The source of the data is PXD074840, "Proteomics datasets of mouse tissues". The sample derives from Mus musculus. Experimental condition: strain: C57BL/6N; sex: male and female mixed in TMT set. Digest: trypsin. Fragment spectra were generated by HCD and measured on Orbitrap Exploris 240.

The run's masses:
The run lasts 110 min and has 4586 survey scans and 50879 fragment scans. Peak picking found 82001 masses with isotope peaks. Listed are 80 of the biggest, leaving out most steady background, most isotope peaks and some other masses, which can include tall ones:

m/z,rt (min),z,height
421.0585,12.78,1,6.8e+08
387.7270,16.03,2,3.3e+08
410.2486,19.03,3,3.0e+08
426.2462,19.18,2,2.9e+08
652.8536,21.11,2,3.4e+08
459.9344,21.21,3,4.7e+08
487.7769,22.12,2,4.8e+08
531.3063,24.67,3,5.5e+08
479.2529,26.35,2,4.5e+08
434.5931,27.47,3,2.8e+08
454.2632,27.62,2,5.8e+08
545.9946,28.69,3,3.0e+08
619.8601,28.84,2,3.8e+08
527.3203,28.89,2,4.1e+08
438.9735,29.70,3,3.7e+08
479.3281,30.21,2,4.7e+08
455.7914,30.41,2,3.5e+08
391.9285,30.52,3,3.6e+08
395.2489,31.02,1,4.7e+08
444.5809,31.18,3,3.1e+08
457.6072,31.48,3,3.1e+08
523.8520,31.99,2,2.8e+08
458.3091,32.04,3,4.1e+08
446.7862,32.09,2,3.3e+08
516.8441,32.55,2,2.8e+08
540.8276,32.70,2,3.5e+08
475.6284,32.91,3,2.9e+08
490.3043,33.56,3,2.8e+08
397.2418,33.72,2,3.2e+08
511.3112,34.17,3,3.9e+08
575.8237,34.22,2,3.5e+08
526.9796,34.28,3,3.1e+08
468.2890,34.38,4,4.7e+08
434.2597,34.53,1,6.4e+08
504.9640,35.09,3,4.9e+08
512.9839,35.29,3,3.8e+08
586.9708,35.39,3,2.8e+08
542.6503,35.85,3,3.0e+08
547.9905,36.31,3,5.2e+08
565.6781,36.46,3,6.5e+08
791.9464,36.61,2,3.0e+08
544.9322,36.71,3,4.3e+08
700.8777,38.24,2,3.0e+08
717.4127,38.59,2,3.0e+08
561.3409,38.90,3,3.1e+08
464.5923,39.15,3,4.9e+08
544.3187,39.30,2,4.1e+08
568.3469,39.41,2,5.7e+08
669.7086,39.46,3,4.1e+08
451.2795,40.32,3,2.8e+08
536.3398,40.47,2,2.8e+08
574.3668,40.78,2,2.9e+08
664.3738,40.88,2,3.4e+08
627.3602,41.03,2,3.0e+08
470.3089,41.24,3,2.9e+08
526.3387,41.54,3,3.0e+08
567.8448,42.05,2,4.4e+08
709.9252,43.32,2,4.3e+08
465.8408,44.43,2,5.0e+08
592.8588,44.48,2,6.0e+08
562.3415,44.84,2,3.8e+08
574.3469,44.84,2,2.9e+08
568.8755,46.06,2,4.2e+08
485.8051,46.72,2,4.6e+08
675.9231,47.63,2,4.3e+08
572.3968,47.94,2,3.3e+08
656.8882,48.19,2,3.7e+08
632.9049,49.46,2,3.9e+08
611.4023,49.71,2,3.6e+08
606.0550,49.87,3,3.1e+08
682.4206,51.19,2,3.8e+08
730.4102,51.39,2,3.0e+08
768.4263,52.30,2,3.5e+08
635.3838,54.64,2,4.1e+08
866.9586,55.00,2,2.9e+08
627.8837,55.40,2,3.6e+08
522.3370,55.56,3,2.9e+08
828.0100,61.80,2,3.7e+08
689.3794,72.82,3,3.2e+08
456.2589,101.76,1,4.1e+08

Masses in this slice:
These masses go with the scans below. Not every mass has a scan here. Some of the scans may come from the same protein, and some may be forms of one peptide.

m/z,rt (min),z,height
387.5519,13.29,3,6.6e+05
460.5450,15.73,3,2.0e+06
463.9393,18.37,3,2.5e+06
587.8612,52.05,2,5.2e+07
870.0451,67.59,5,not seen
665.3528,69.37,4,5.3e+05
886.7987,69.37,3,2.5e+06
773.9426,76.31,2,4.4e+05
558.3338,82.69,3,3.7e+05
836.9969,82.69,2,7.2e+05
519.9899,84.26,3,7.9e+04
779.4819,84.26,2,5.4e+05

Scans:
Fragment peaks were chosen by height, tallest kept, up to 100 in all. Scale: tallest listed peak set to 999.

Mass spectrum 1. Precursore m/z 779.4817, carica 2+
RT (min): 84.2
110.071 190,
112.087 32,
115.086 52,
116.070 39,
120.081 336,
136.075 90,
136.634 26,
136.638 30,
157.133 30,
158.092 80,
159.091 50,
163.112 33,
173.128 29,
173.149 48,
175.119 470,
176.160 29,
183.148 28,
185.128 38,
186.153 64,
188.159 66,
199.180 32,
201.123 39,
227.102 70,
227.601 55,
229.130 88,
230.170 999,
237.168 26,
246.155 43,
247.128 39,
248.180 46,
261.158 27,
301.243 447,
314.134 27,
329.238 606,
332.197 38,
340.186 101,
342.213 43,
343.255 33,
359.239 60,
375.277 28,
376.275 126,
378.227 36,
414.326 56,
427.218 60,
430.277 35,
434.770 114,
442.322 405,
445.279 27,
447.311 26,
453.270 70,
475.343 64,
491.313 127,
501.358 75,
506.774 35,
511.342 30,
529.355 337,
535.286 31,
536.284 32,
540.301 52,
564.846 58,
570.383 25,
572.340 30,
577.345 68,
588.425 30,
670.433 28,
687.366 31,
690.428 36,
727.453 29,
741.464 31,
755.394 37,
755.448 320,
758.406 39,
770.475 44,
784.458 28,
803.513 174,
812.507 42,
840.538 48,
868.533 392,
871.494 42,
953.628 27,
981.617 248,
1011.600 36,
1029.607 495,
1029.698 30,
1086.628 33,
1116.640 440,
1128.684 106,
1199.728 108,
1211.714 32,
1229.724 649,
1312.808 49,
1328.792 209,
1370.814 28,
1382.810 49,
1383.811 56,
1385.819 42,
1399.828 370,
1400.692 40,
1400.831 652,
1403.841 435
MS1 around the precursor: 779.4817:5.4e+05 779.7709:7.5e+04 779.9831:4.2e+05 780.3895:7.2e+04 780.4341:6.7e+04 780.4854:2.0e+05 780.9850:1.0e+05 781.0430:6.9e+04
Assigned peaks: 175.119 [y1 +R], 246.155 [y2 +A], 359.239 [y3 +L], 430.277 [y4 +A], 577.345 [y5 +F], 690.428 [y6 +L], 803.513 [y7 +L], 1029.607 [y9 +PE], 1116.640 [y10 +S], 1229.724 [y11 +L], 329.238 [b1 +(tmt)-V], 442.322 [b2 +L], 529.355 [b3 +S], 755.448 [b5 +PE], 868.533 [b6 +L], 981.617 [b7 +L], 1128.684 [b8 +F], 1199.728 [b9 +A], 1312.808 [b10 +L], 158.092 [y1-NH3], 229.130 [y2-NH3], 342.213 [y3-NH3], 1011.600 [y9-H2O], 1211.714 [y11-H2O], 511.342 [b3-H2O], 301.243 [a1], 414.326 [a2], 501.358 [a3], 727.453 [a5], 840.538 [a6], 953.628 [a7], 770.475 [precursor-H2O(2+)], 157.133 [int AL-CO], 173.128 [int LS-CO], 185.128 [int AL], 201.123 [int LS], 227.102 [int PE], 261.158 [int LF], 314.134 [int SPE], 332.197 [int LFA], 340.186 [int PEL], 427.218 [int LSPE], 445.279 [int LLFA], 453.270 [int PELL], 112.087 [imm(R-NH3)], 120.081 [imm(F)], 230.170 [whole tag]
Likeliest peptide: (tmt)-VLSPELLFALAR, very high, 99%
Source protein: Fucose mutarotase (Fuom, Q8R2K1)

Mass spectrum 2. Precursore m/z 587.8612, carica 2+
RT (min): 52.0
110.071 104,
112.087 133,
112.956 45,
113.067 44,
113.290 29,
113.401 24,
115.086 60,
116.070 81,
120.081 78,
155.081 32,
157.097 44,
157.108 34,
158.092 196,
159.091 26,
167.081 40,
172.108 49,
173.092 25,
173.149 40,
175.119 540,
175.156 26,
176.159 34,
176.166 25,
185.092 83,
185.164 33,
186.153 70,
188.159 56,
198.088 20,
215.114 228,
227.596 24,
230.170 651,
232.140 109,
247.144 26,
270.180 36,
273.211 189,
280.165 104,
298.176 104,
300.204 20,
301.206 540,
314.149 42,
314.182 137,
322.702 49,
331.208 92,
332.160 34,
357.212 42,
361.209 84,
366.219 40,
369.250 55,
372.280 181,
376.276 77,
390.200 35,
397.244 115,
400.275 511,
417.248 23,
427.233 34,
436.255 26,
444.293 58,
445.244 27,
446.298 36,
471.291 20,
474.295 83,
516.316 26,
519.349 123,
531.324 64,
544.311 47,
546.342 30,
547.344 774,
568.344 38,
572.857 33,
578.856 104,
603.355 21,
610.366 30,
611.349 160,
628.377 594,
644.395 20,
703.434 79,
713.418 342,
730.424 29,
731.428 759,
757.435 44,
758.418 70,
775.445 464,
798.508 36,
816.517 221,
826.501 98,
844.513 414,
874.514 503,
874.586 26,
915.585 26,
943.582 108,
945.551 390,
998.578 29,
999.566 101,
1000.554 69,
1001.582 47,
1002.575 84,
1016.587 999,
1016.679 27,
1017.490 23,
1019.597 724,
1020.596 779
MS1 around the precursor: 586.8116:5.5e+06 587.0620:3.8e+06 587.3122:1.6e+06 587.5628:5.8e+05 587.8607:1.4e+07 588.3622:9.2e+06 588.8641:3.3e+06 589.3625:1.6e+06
Assigned peaks: none
Likeliest peptide: no confident match

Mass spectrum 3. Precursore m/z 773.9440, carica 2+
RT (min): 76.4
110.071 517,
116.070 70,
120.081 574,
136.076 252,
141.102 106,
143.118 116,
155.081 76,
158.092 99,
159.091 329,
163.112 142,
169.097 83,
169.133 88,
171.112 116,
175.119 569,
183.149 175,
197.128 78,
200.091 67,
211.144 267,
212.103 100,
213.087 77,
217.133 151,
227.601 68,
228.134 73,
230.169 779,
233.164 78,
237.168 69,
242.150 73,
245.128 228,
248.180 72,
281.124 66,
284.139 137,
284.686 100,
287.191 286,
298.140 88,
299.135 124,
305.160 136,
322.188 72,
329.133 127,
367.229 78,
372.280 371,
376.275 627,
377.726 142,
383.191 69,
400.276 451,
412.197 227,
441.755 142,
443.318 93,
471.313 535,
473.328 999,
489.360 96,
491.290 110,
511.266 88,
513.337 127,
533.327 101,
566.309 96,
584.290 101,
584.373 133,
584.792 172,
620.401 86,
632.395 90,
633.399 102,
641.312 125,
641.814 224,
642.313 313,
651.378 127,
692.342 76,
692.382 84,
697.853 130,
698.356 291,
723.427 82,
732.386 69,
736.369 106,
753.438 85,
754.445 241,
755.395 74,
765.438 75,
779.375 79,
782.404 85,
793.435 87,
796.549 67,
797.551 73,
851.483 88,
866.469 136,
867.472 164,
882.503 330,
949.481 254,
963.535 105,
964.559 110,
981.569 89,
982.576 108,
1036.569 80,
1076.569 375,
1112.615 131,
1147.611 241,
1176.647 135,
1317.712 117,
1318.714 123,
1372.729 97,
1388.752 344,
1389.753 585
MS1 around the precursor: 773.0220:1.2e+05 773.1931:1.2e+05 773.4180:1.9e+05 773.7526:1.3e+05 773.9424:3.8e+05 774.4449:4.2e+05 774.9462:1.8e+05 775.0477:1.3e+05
Assigned peaks: 175.119 [y1 +R], 322.188 [y2 +F], 566.309 [y4 +ML], 793.435 [y6 +QV], 1076.569 [y8 +PW], 1147.611 [y9 +A], 287.191 [b1 +(tmt)-G], 400.276 [b2 +I], 471.313 [b3 +A], 754.445 [b5 +PW], 882.503 [b6 +Q], 981.569 [b7 +V], 1112.615 [b8 +M], 158.092 [y1-NH3], 305.160 [y2-NH3], 372.280 [a2], 443.318 [a3], 412.197 [int PWQ], 511.266 [int PWQV], 755.395 [int PWQVML], 120.081 [imm(F)], 159.091 [imm(W)], 230.169 [whole tag], 982.576 [b7 isotope]
Likeliest peptide: (tmt)-GIAPWQVMLFR, very high, 99%
Source protein: Prothrombin (F2, P19221)

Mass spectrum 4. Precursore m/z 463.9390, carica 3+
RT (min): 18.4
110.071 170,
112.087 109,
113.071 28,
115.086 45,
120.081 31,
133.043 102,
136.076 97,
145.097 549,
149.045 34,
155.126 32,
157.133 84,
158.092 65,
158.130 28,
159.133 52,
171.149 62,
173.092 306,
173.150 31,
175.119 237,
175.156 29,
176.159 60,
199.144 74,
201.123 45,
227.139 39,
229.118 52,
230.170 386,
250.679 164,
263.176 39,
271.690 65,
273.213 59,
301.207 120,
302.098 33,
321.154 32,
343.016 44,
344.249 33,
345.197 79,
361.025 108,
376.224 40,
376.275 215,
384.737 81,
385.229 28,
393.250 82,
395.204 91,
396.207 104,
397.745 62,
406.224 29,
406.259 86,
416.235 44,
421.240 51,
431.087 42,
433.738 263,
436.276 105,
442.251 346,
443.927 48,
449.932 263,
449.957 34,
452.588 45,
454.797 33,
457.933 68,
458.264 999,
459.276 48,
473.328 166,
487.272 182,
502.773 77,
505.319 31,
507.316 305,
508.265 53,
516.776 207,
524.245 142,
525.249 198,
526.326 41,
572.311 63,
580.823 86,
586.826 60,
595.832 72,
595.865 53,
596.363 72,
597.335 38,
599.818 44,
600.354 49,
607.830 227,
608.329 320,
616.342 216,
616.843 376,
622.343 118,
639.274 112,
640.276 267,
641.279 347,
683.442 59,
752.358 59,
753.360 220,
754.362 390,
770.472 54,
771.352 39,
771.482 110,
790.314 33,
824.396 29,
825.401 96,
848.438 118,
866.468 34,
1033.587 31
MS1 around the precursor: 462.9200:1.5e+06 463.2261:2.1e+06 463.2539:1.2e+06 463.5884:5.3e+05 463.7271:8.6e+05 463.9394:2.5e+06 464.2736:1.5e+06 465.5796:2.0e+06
Assigned peaks: 376.275 [y1 +K(tmt)], 507.316 [y2 +M], 622.343 [y3 +D], 848.438 [y5 +PE], 502.773 [y6(2+) +R], 271.690 [b2(2+) +(tmt)-RR], 384.737 [b4(2+) +PE], 442.251 [b5(2+) +D], 263.176 [b2-NH3(2+)], 376.224 [b4-NH3(2+)], 866.468 [b5-NH3], 433.738 [b5-NH3(2+)], 457.933 [precursor-H2O(3+)], 458.264 [precursor-NH3(3+)], 112.087 [imm(R-NH3)], 230.170 [whole tag]
Likeliest peptide: (tmt)-RRPEDMK(tmt), very high, 99%
Source protein: Oxygen-dependent coproporphyrinogen-III oxidase, mitochondrial (Cpox, P36552)

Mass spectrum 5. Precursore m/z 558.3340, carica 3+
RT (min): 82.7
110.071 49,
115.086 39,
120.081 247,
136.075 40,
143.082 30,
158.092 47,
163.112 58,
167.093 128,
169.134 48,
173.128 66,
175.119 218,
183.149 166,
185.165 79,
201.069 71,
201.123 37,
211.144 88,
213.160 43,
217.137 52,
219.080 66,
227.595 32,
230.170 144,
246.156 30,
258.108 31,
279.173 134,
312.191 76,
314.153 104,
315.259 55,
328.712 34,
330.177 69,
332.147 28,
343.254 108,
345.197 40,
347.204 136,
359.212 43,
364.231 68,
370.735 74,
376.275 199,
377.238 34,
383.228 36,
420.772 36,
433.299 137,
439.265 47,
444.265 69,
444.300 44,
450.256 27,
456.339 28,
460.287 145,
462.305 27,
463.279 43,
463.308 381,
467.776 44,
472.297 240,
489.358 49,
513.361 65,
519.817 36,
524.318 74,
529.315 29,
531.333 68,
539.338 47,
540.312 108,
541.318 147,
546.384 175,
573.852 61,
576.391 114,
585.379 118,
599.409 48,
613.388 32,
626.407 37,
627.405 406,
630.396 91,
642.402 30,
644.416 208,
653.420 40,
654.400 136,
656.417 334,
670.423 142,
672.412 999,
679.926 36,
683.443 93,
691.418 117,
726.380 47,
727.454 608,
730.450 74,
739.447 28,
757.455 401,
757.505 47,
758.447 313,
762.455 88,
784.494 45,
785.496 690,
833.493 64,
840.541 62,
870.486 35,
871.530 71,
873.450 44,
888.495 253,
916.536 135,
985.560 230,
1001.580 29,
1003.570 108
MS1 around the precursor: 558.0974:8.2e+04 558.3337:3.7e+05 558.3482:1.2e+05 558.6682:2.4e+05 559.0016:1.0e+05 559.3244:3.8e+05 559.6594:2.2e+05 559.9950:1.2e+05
Assigned peaks: 175.119 [y1 +R], 246.156 [y2 +A], 347.204 [y3 +T], 460.287 [y4 +L], 279.173 [y5(2+) +P], 670.423 [y6 +L], 757.455 [y7 +S], 888.495 [y8 +M], 1001.580 [y9 +L], 343.254 [b1 +(tmt)-I], 472.297 [b2 +E], 672.412 [b4 +SI], 785.496 [b5 +L], 916.536 [b6 +M], 1003.570 [b7 +S], 158.092 [y1-NH3], 330.177 [y3-NH3], 540.312 [y5-NH3], 739.447 [y7-H2O], 870.486 [y8-H2O], 541.318 [b3-H2O], 654.400 [b4-H2O], 985.560 [b7-H2O], 315.259 [a1], 444.300 [a2], 531.333 [a3], 644.416 [a4], 757.505 [a5], 173.128 [int SI-CO], 183.149 [int LP-CO], 201.069 [int MS-H2O], 201.123 [int SI], 211.144 [int LP], 219.080 [int MS], 312.191 [int PLT], 383.228 [int PLTA], 230.170 [whole tag]
Likeliest peptide: (tmt)-IESILMSLPLTAR, very high, 99%
Source protein: Oxygen-dependent coproporphyrinogen-III oxidase, mitochondrial (Cpox, P36552)
Likely also present: (tmt)-EILAAIAADLSK(tmt) (3+), giving 376.275 [y1], 463.308 [y2], 576.391 [y3], 585.379 [b3], 656.417 [b4], 691.418 [y4], 727.454 [b5], 762.455 [y5], 833.493 [y6], 840.541 [b6]

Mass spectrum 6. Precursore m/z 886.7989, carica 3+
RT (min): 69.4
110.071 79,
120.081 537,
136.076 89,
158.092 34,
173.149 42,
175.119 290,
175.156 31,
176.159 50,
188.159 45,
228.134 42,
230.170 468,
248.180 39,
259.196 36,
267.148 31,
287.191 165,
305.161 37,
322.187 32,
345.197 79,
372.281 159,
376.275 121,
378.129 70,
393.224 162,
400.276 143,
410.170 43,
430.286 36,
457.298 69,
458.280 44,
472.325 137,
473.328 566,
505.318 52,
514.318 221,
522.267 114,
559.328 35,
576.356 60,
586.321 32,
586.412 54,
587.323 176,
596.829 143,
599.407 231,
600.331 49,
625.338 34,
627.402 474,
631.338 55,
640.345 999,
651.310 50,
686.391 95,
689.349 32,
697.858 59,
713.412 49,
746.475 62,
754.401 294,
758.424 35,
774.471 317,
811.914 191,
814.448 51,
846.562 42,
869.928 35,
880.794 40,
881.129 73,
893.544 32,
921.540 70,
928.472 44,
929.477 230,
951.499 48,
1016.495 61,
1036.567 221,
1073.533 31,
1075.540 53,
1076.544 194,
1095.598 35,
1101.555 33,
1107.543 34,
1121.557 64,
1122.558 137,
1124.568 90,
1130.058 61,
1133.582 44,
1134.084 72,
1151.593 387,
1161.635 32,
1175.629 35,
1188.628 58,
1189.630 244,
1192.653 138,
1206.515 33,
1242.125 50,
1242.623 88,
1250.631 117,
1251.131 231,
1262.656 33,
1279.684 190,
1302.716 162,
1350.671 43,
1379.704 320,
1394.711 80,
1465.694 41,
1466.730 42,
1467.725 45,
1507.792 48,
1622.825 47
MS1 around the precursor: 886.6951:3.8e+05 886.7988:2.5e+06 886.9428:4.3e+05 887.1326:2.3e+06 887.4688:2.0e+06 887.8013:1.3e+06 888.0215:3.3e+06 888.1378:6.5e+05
Assigned peaks: 175.119 [y1 +R], 322.187 [y2 +F], 393.224 [y3 +A], 522.267 [y4 +E], 651.310 [y5 +E], 1095.598 [y7 +SK(tmt)], 1192.653 [y8 +P], 596.829 [y8(2+)], 1279.684 [y9 +S], 640.345 [y9(2+)], 1394.711 [y10 +D], 697.858 [y10(2+)], 1507.792 [y11 +L], 754.401 [y11(2+)], 1622.825 [y12 +D], 811.914 [y12(2+)], 1016.495 [y15(2+) +FFD], 1101.555 [y17(2+) +GI], 1130.058 [y18(2+) +G], 287.191 [b1 +(tmt)-G], 400.276 [b2 +I], 457.298 [b3 +G], 514.318 [b4 +G], 627.402 [b5 +I], 774.471 [b6 +F], 921.540 [b7 +F], 1036.567 [b8 +D], 1151.593 [b9 +D], 1379.704 [b11 +LD], 1466.730 [b12 +S], 1133.582 [b17(2+)], 158.092 [y1-NH3], 305.161 [y2-NH3], 1175.629 [y8-NH3], 1262.656 [y9-NH3], 631.338 [y9-H2O(2+)], 689.349 [y10-NH3(2+)], 259.196 [a1], 372.281 [a2], 599.407 [a5], 746.475 [a6], 893.544 [a7], 880.794 [precursor-H2O(3+)], 881.129 [precursor-NH3(3+)], 228.134 [int IGG], 378.129 [int FDD], 410.170 [int FFD], 120.081 [imm(F)], 230.170 [whole tag], 1134.084 [b17(2+) isotope], 1467.725 [b12 isotope]
Likeliest peptide: (tmt)-GIGGIFFDDLDSPSK(tmt)EEAFR, very high, 99%
Source protein: Oxygen-dependent coproporphyrinogen-III oxidase, mitochondrial (Cpox, P36552)

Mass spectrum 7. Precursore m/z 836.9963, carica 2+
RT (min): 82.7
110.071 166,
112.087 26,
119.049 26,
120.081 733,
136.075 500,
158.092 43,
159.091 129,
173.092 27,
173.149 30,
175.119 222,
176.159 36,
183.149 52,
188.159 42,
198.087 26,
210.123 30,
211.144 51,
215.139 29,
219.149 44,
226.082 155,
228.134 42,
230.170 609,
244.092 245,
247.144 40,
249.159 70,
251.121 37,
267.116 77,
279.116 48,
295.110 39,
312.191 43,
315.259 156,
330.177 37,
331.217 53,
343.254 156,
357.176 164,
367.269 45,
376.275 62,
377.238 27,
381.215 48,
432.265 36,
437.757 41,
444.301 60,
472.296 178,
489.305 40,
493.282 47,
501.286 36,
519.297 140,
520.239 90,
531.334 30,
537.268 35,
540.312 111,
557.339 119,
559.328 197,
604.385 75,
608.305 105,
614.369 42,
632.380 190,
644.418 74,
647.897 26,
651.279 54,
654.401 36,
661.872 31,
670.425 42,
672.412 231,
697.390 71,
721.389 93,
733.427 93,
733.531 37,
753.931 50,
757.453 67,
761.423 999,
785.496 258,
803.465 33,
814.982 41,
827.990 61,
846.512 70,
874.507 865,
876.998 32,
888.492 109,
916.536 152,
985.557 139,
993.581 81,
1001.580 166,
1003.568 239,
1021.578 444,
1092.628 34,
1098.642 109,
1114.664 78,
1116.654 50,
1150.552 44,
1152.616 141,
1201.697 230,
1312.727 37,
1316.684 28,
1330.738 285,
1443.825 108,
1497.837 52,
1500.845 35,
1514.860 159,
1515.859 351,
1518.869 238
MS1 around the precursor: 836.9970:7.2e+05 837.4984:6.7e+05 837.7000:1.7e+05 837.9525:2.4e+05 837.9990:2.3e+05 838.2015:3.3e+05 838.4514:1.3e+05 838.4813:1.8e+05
The same neutral mass as scan 5, at another charge and at about the same time. Shared peaks include scan 5's b5, b6, b7, y1, y6, y7, y8 and y9.
Assigned peaks: 175.119 [y1 +R], 557.339 [y5], 670.425 [y6 +L], 757.453 [y7 +S], 888.492 [y8 +M], 1001.580 [y9 +L], 1114.664 [y10 +I], 1201.697 [y11 +S], 1330.738 [y12 +E], 343.254 [b1 +(tmt)-I], 472.296 [b2 +E], 559.328 [b3 +S], 672.412 [b4 +I], 785.496 [b5 +L], 916.536 [b6 +M], 1003.568 [b7 +S], 1116.654 [b8 +L], 158.092 [y1-NH3], 330.177 [y3-NH3], 540.312 [y5-NH3], 1312.727 [y12-H2O], 654.401 [b4-H2O], 985.557 [b7-H2O], 1098.642 [b8-H2O], 315.259 [a1], 444.301 [a2], 531.334 [a3], 644.418 [a4], 827.990 [precursor-H2O(2+)], 312.191 [int PLT], 112.087 [imm(R-NH3)], 230.170 [whole tag]
Likeliest peptide: (tmt)-IESILMSLPLTAR, very high, 99%
Source protein: Oxygen-dependent coproporphyrinogen-III oxidase, mitochondrial (Cpox, P36552)

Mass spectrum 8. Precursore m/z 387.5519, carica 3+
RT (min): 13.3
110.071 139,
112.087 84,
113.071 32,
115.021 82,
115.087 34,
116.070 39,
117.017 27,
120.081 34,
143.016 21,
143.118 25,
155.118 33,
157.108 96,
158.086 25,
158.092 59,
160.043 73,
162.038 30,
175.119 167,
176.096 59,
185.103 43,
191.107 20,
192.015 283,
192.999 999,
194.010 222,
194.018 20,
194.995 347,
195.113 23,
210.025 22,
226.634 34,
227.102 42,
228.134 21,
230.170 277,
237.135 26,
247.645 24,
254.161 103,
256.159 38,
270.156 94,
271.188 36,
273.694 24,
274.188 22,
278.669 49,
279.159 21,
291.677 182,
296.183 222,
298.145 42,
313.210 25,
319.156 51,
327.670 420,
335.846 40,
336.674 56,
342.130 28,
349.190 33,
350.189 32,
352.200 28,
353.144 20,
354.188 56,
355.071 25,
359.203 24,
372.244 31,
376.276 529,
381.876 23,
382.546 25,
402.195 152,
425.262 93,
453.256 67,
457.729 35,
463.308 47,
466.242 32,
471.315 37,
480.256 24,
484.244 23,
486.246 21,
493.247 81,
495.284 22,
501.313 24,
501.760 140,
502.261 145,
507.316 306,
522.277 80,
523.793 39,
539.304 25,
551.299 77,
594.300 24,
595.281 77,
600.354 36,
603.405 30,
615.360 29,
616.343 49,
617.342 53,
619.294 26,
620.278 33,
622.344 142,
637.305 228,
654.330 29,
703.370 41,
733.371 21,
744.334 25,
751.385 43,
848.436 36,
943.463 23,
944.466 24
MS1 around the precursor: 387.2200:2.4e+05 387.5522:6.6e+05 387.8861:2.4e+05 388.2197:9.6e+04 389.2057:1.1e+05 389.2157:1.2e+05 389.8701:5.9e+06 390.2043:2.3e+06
Compared with scan 4, this peptide measures about 229.16 Da lighter. The peaks in common include that scan's y1, y2, y3 and y5. Moved by the same mass, divided by the ion's charge: that scan's b2(2+) to 157.108, b4(2+) to 270.156, b5(2+) to 327.670.
Assigned peaks: 376.276 [y1 +K(tmt)], 507.316 [y2 +M], 254.161 [y2(2+)], 622.344 [y3 +D], 751.385 [y4 +E], 848.436 [y5 +P], 313.210 [b2 +RR], 157.108 [b2(2+)], 539.304 [b4 +PE], 270.156 [b4(2+)], 654.330 [b5 +D], 327.670 [b5(2+)], 733.371 [y4-H2O], 296.183 [b2-NH3], 522.277 [b4-NH3], 637.305 [b5-NH3], 319.156 [b5-NH3(2+)], 381.876 [precursor-NH3(3+)], 342.130 [int PED], 112.087 [imm(R-NH3)], 230.170 [whole tag]
Likeliest peptide: RRPEDMK(tmt), high, 95%
Source protein: Oxygen-dependent coproporphyrinogen-III oxidase, mitochondrial (Cpox, P36552)

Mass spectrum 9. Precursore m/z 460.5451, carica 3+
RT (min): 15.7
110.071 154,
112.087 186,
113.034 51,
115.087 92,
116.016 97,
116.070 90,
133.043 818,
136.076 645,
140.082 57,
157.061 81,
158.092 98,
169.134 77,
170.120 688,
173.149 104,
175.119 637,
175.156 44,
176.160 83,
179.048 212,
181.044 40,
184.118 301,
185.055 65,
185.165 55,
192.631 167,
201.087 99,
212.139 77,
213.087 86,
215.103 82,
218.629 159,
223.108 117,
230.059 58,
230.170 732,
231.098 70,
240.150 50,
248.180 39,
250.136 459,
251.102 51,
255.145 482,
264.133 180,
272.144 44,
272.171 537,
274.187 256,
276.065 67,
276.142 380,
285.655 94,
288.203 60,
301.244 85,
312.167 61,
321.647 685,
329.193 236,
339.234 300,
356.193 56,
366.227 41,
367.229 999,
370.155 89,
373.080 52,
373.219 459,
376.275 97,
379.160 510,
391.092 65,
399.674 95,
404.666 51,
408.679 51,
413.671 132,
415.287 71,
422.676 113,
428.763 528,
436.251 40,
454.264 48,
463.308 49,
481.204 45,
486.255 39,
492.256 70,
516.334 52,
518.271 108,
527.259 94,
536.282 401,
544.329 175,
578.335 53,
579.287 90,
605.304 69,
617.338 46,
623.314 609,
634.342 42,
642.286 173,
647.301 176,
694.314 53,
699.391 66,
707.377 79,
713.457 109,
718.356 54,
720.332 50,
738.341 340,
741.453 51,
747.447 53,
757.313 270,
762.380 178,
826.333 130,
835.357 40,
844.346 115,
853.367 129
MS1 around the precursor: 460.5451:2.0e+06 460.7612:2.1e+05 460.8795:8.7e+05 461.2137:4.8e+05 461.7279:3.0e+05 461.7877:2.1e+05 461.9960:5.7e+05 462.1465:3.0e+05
Assigned peaks: 175.119 [y1 +R], 272.171 [y2 +P], 373.219 [y3 +T], 536.282 [y4 +Y], 623.314 [y5 +S], 738.341 [y6 +D], 853.367 [y7 +D], 367.229 [b1 +(tmt)-H], 184.118 [b1(2+)], 527.259 [b2 +C(cam)], 264.133 [b2(2+)], 642.286 [b3 +D], 321.647 [b3(2+)], 757.313 [b4 +D], 379.160 [b4(2+)], 844.346 [b5 +S], 422.676 [b5(2+)], 158.092 [y1-NH3], 255.145 [y2-NH3], 356.193 [y3-NH3], 518.271 [y4-H2O], 605.304 [y5-H2O], 720.332 [y6-H2O], 835.357 [y7-H2O], 370.155 [b4-H2O(2+)], 826.333 [b5-H2O], 413.671 [b5-H2O(2+)], 339.234 [a1], 223.108 [int SY-CO], 251.102 [int SY], 276.065 [int C(cam)D], 391.092 [int C(cam)DD], 110.071 [imm(H)], 112.087 [imm(R-NH3)], 133.043 [imm(C(cam))], 136.076 [imm(Y)], 230.170 [whole tag]
Likeliest peptide: (tmt)-HC(cam)DDSYTPR, very high, 99%
Source protein: Oxygen-dependent coproporphyrinogen-III oxidase, mitochondrial (Cpox, P36552)

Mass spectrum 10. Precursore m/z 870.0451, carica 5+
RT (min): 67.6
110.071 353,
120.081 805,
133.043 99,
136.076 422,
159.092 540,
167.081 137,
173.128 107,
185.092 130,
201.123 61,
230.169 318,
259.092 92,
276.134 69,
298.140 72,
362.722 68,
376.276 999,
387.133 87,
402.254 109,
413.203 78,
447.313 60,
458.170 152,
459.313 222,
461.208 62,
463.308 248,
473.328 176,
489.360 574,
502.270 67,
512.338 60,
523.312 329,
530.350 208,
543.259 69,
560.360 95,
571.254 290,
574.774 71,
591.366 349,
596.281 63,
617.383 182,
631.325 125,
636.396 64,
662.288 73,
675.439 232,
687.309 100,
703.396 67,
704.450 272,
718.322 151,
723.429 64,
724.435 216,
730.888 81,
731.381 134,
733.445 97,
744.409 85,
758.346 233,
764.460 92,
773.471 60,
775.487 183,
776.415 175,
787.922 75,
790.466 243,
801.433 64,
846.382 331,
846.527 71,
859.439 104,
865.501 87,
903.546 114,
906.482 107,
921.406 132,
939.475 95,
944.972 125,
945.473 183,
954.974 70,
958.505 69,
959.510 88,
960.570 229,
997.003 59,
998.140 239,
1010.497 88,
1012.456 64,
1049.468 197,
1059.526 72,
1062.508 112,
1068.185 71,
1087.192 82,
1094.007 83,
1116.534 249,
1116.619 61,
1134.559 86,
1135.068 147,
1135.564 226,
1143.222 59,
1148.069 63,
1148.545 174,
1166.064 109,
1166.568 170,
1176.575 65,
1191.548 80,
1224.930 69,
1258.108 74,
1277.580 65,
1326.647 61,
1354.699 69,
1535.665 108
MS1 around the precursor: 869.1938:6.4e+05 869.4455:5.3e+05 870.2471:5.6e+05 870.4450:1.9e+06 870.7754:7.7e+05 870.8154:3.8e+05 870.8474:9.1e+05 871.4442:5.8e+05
Assigned peaks: 376.276 [y1 +K(tmt)], 489.360 [y2 +L], 675.439 [y3 +W], 790.466 [y4 +D], 903.546 [y5 +L], 402.254 [b2 +(tmt)-AT], 776.415 [b5 +PYN], 939.475 [b6 +Y], 744.409 [b11(2+)], 859.439 [b13(2+) +DD], 944.972 [b15(2+) +GN], 1010.497 [b16(2+) +M], 1116.534 [b18(2+) +PD], 1166.064 [b19(2+) +V], 1258.108 [b21(2+) +PS], 1326.647 [b22(2+) +H], 998.140 [b25(3+) +PQD], 1068.185 [b27(3+) +PL], 1087.192 [b28(3+) +G], 1148.545 [b30(3+) +PS], 413.203 [int PSLD], 458.170 [int NMPD], 662.288 [int PSHPQD], 110.071 [imm(H)], 136.076 [imm(Y)], 159.092 [imm(W)], 230.169 [whole tag], 945.473 [b15(2+) isotope], 1166.568 [b19(2+) isotope]
Likeliest peptide: (tmt)-ATPYNYPVPVRDDGNMPDVPSHPQDPLGPSLDWLK(tmt), very high, 99%
Source protein: NADH dehydrogenase [ubiquinone] 1 alpha subcomplex subunit 3 (Ndufa3, Q9CQ91)

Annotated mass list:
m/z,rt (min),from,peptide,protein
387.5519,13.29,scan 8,RRPEDMK(tmt),Cpox
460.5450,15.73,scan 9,(tmt)-HC(cam)DDSYTPR,Cpox
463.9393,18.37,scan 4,(tmt)-RRPEDMK(tmt),Cpox
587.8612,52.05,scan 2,unassigned,-
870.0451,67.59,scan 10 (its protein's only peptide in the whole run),(tmt)-ATPYNYPVPVRDDGNMPDVPSHPQDPLGPSLDWLK(tmt),Ndufa3 (rests on one peptide)
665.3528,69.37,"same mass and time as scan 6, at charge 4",(tmt)-GIGGIFFDDLDSPSK(tmt)EEAFR,Cpox
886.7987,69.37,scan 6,(tmt)-GIGGIFFDDLDSPSK(tmt)EEAFR,Cpox
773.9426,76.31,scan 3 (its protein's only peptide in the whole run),(tmt)-GIAPWQVMLFR,F2 (rests on one peptide)
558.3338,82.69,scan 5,(tmt)-IESILMSLPLTAR,Cpox
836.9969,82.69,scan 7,(tmt)-IESILMSLPLTAR,Cpox
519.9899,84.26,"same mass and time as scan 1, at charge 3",(tmt)-VLSPELLFALAR,Fuom
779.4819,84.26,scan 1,(tmt)-VLSPELLFALAR,Fuom

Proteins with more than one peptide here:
- Scans 4, 5, 6, 7, 8 and 9: 4 peptides of Oxygen-dependent coproporphyrinogen-III oxidase, mitochondrial (Cpox, P36552). These scans cover residues 132-138, 322-341, 361-369 and 403-415 of its 443 residues.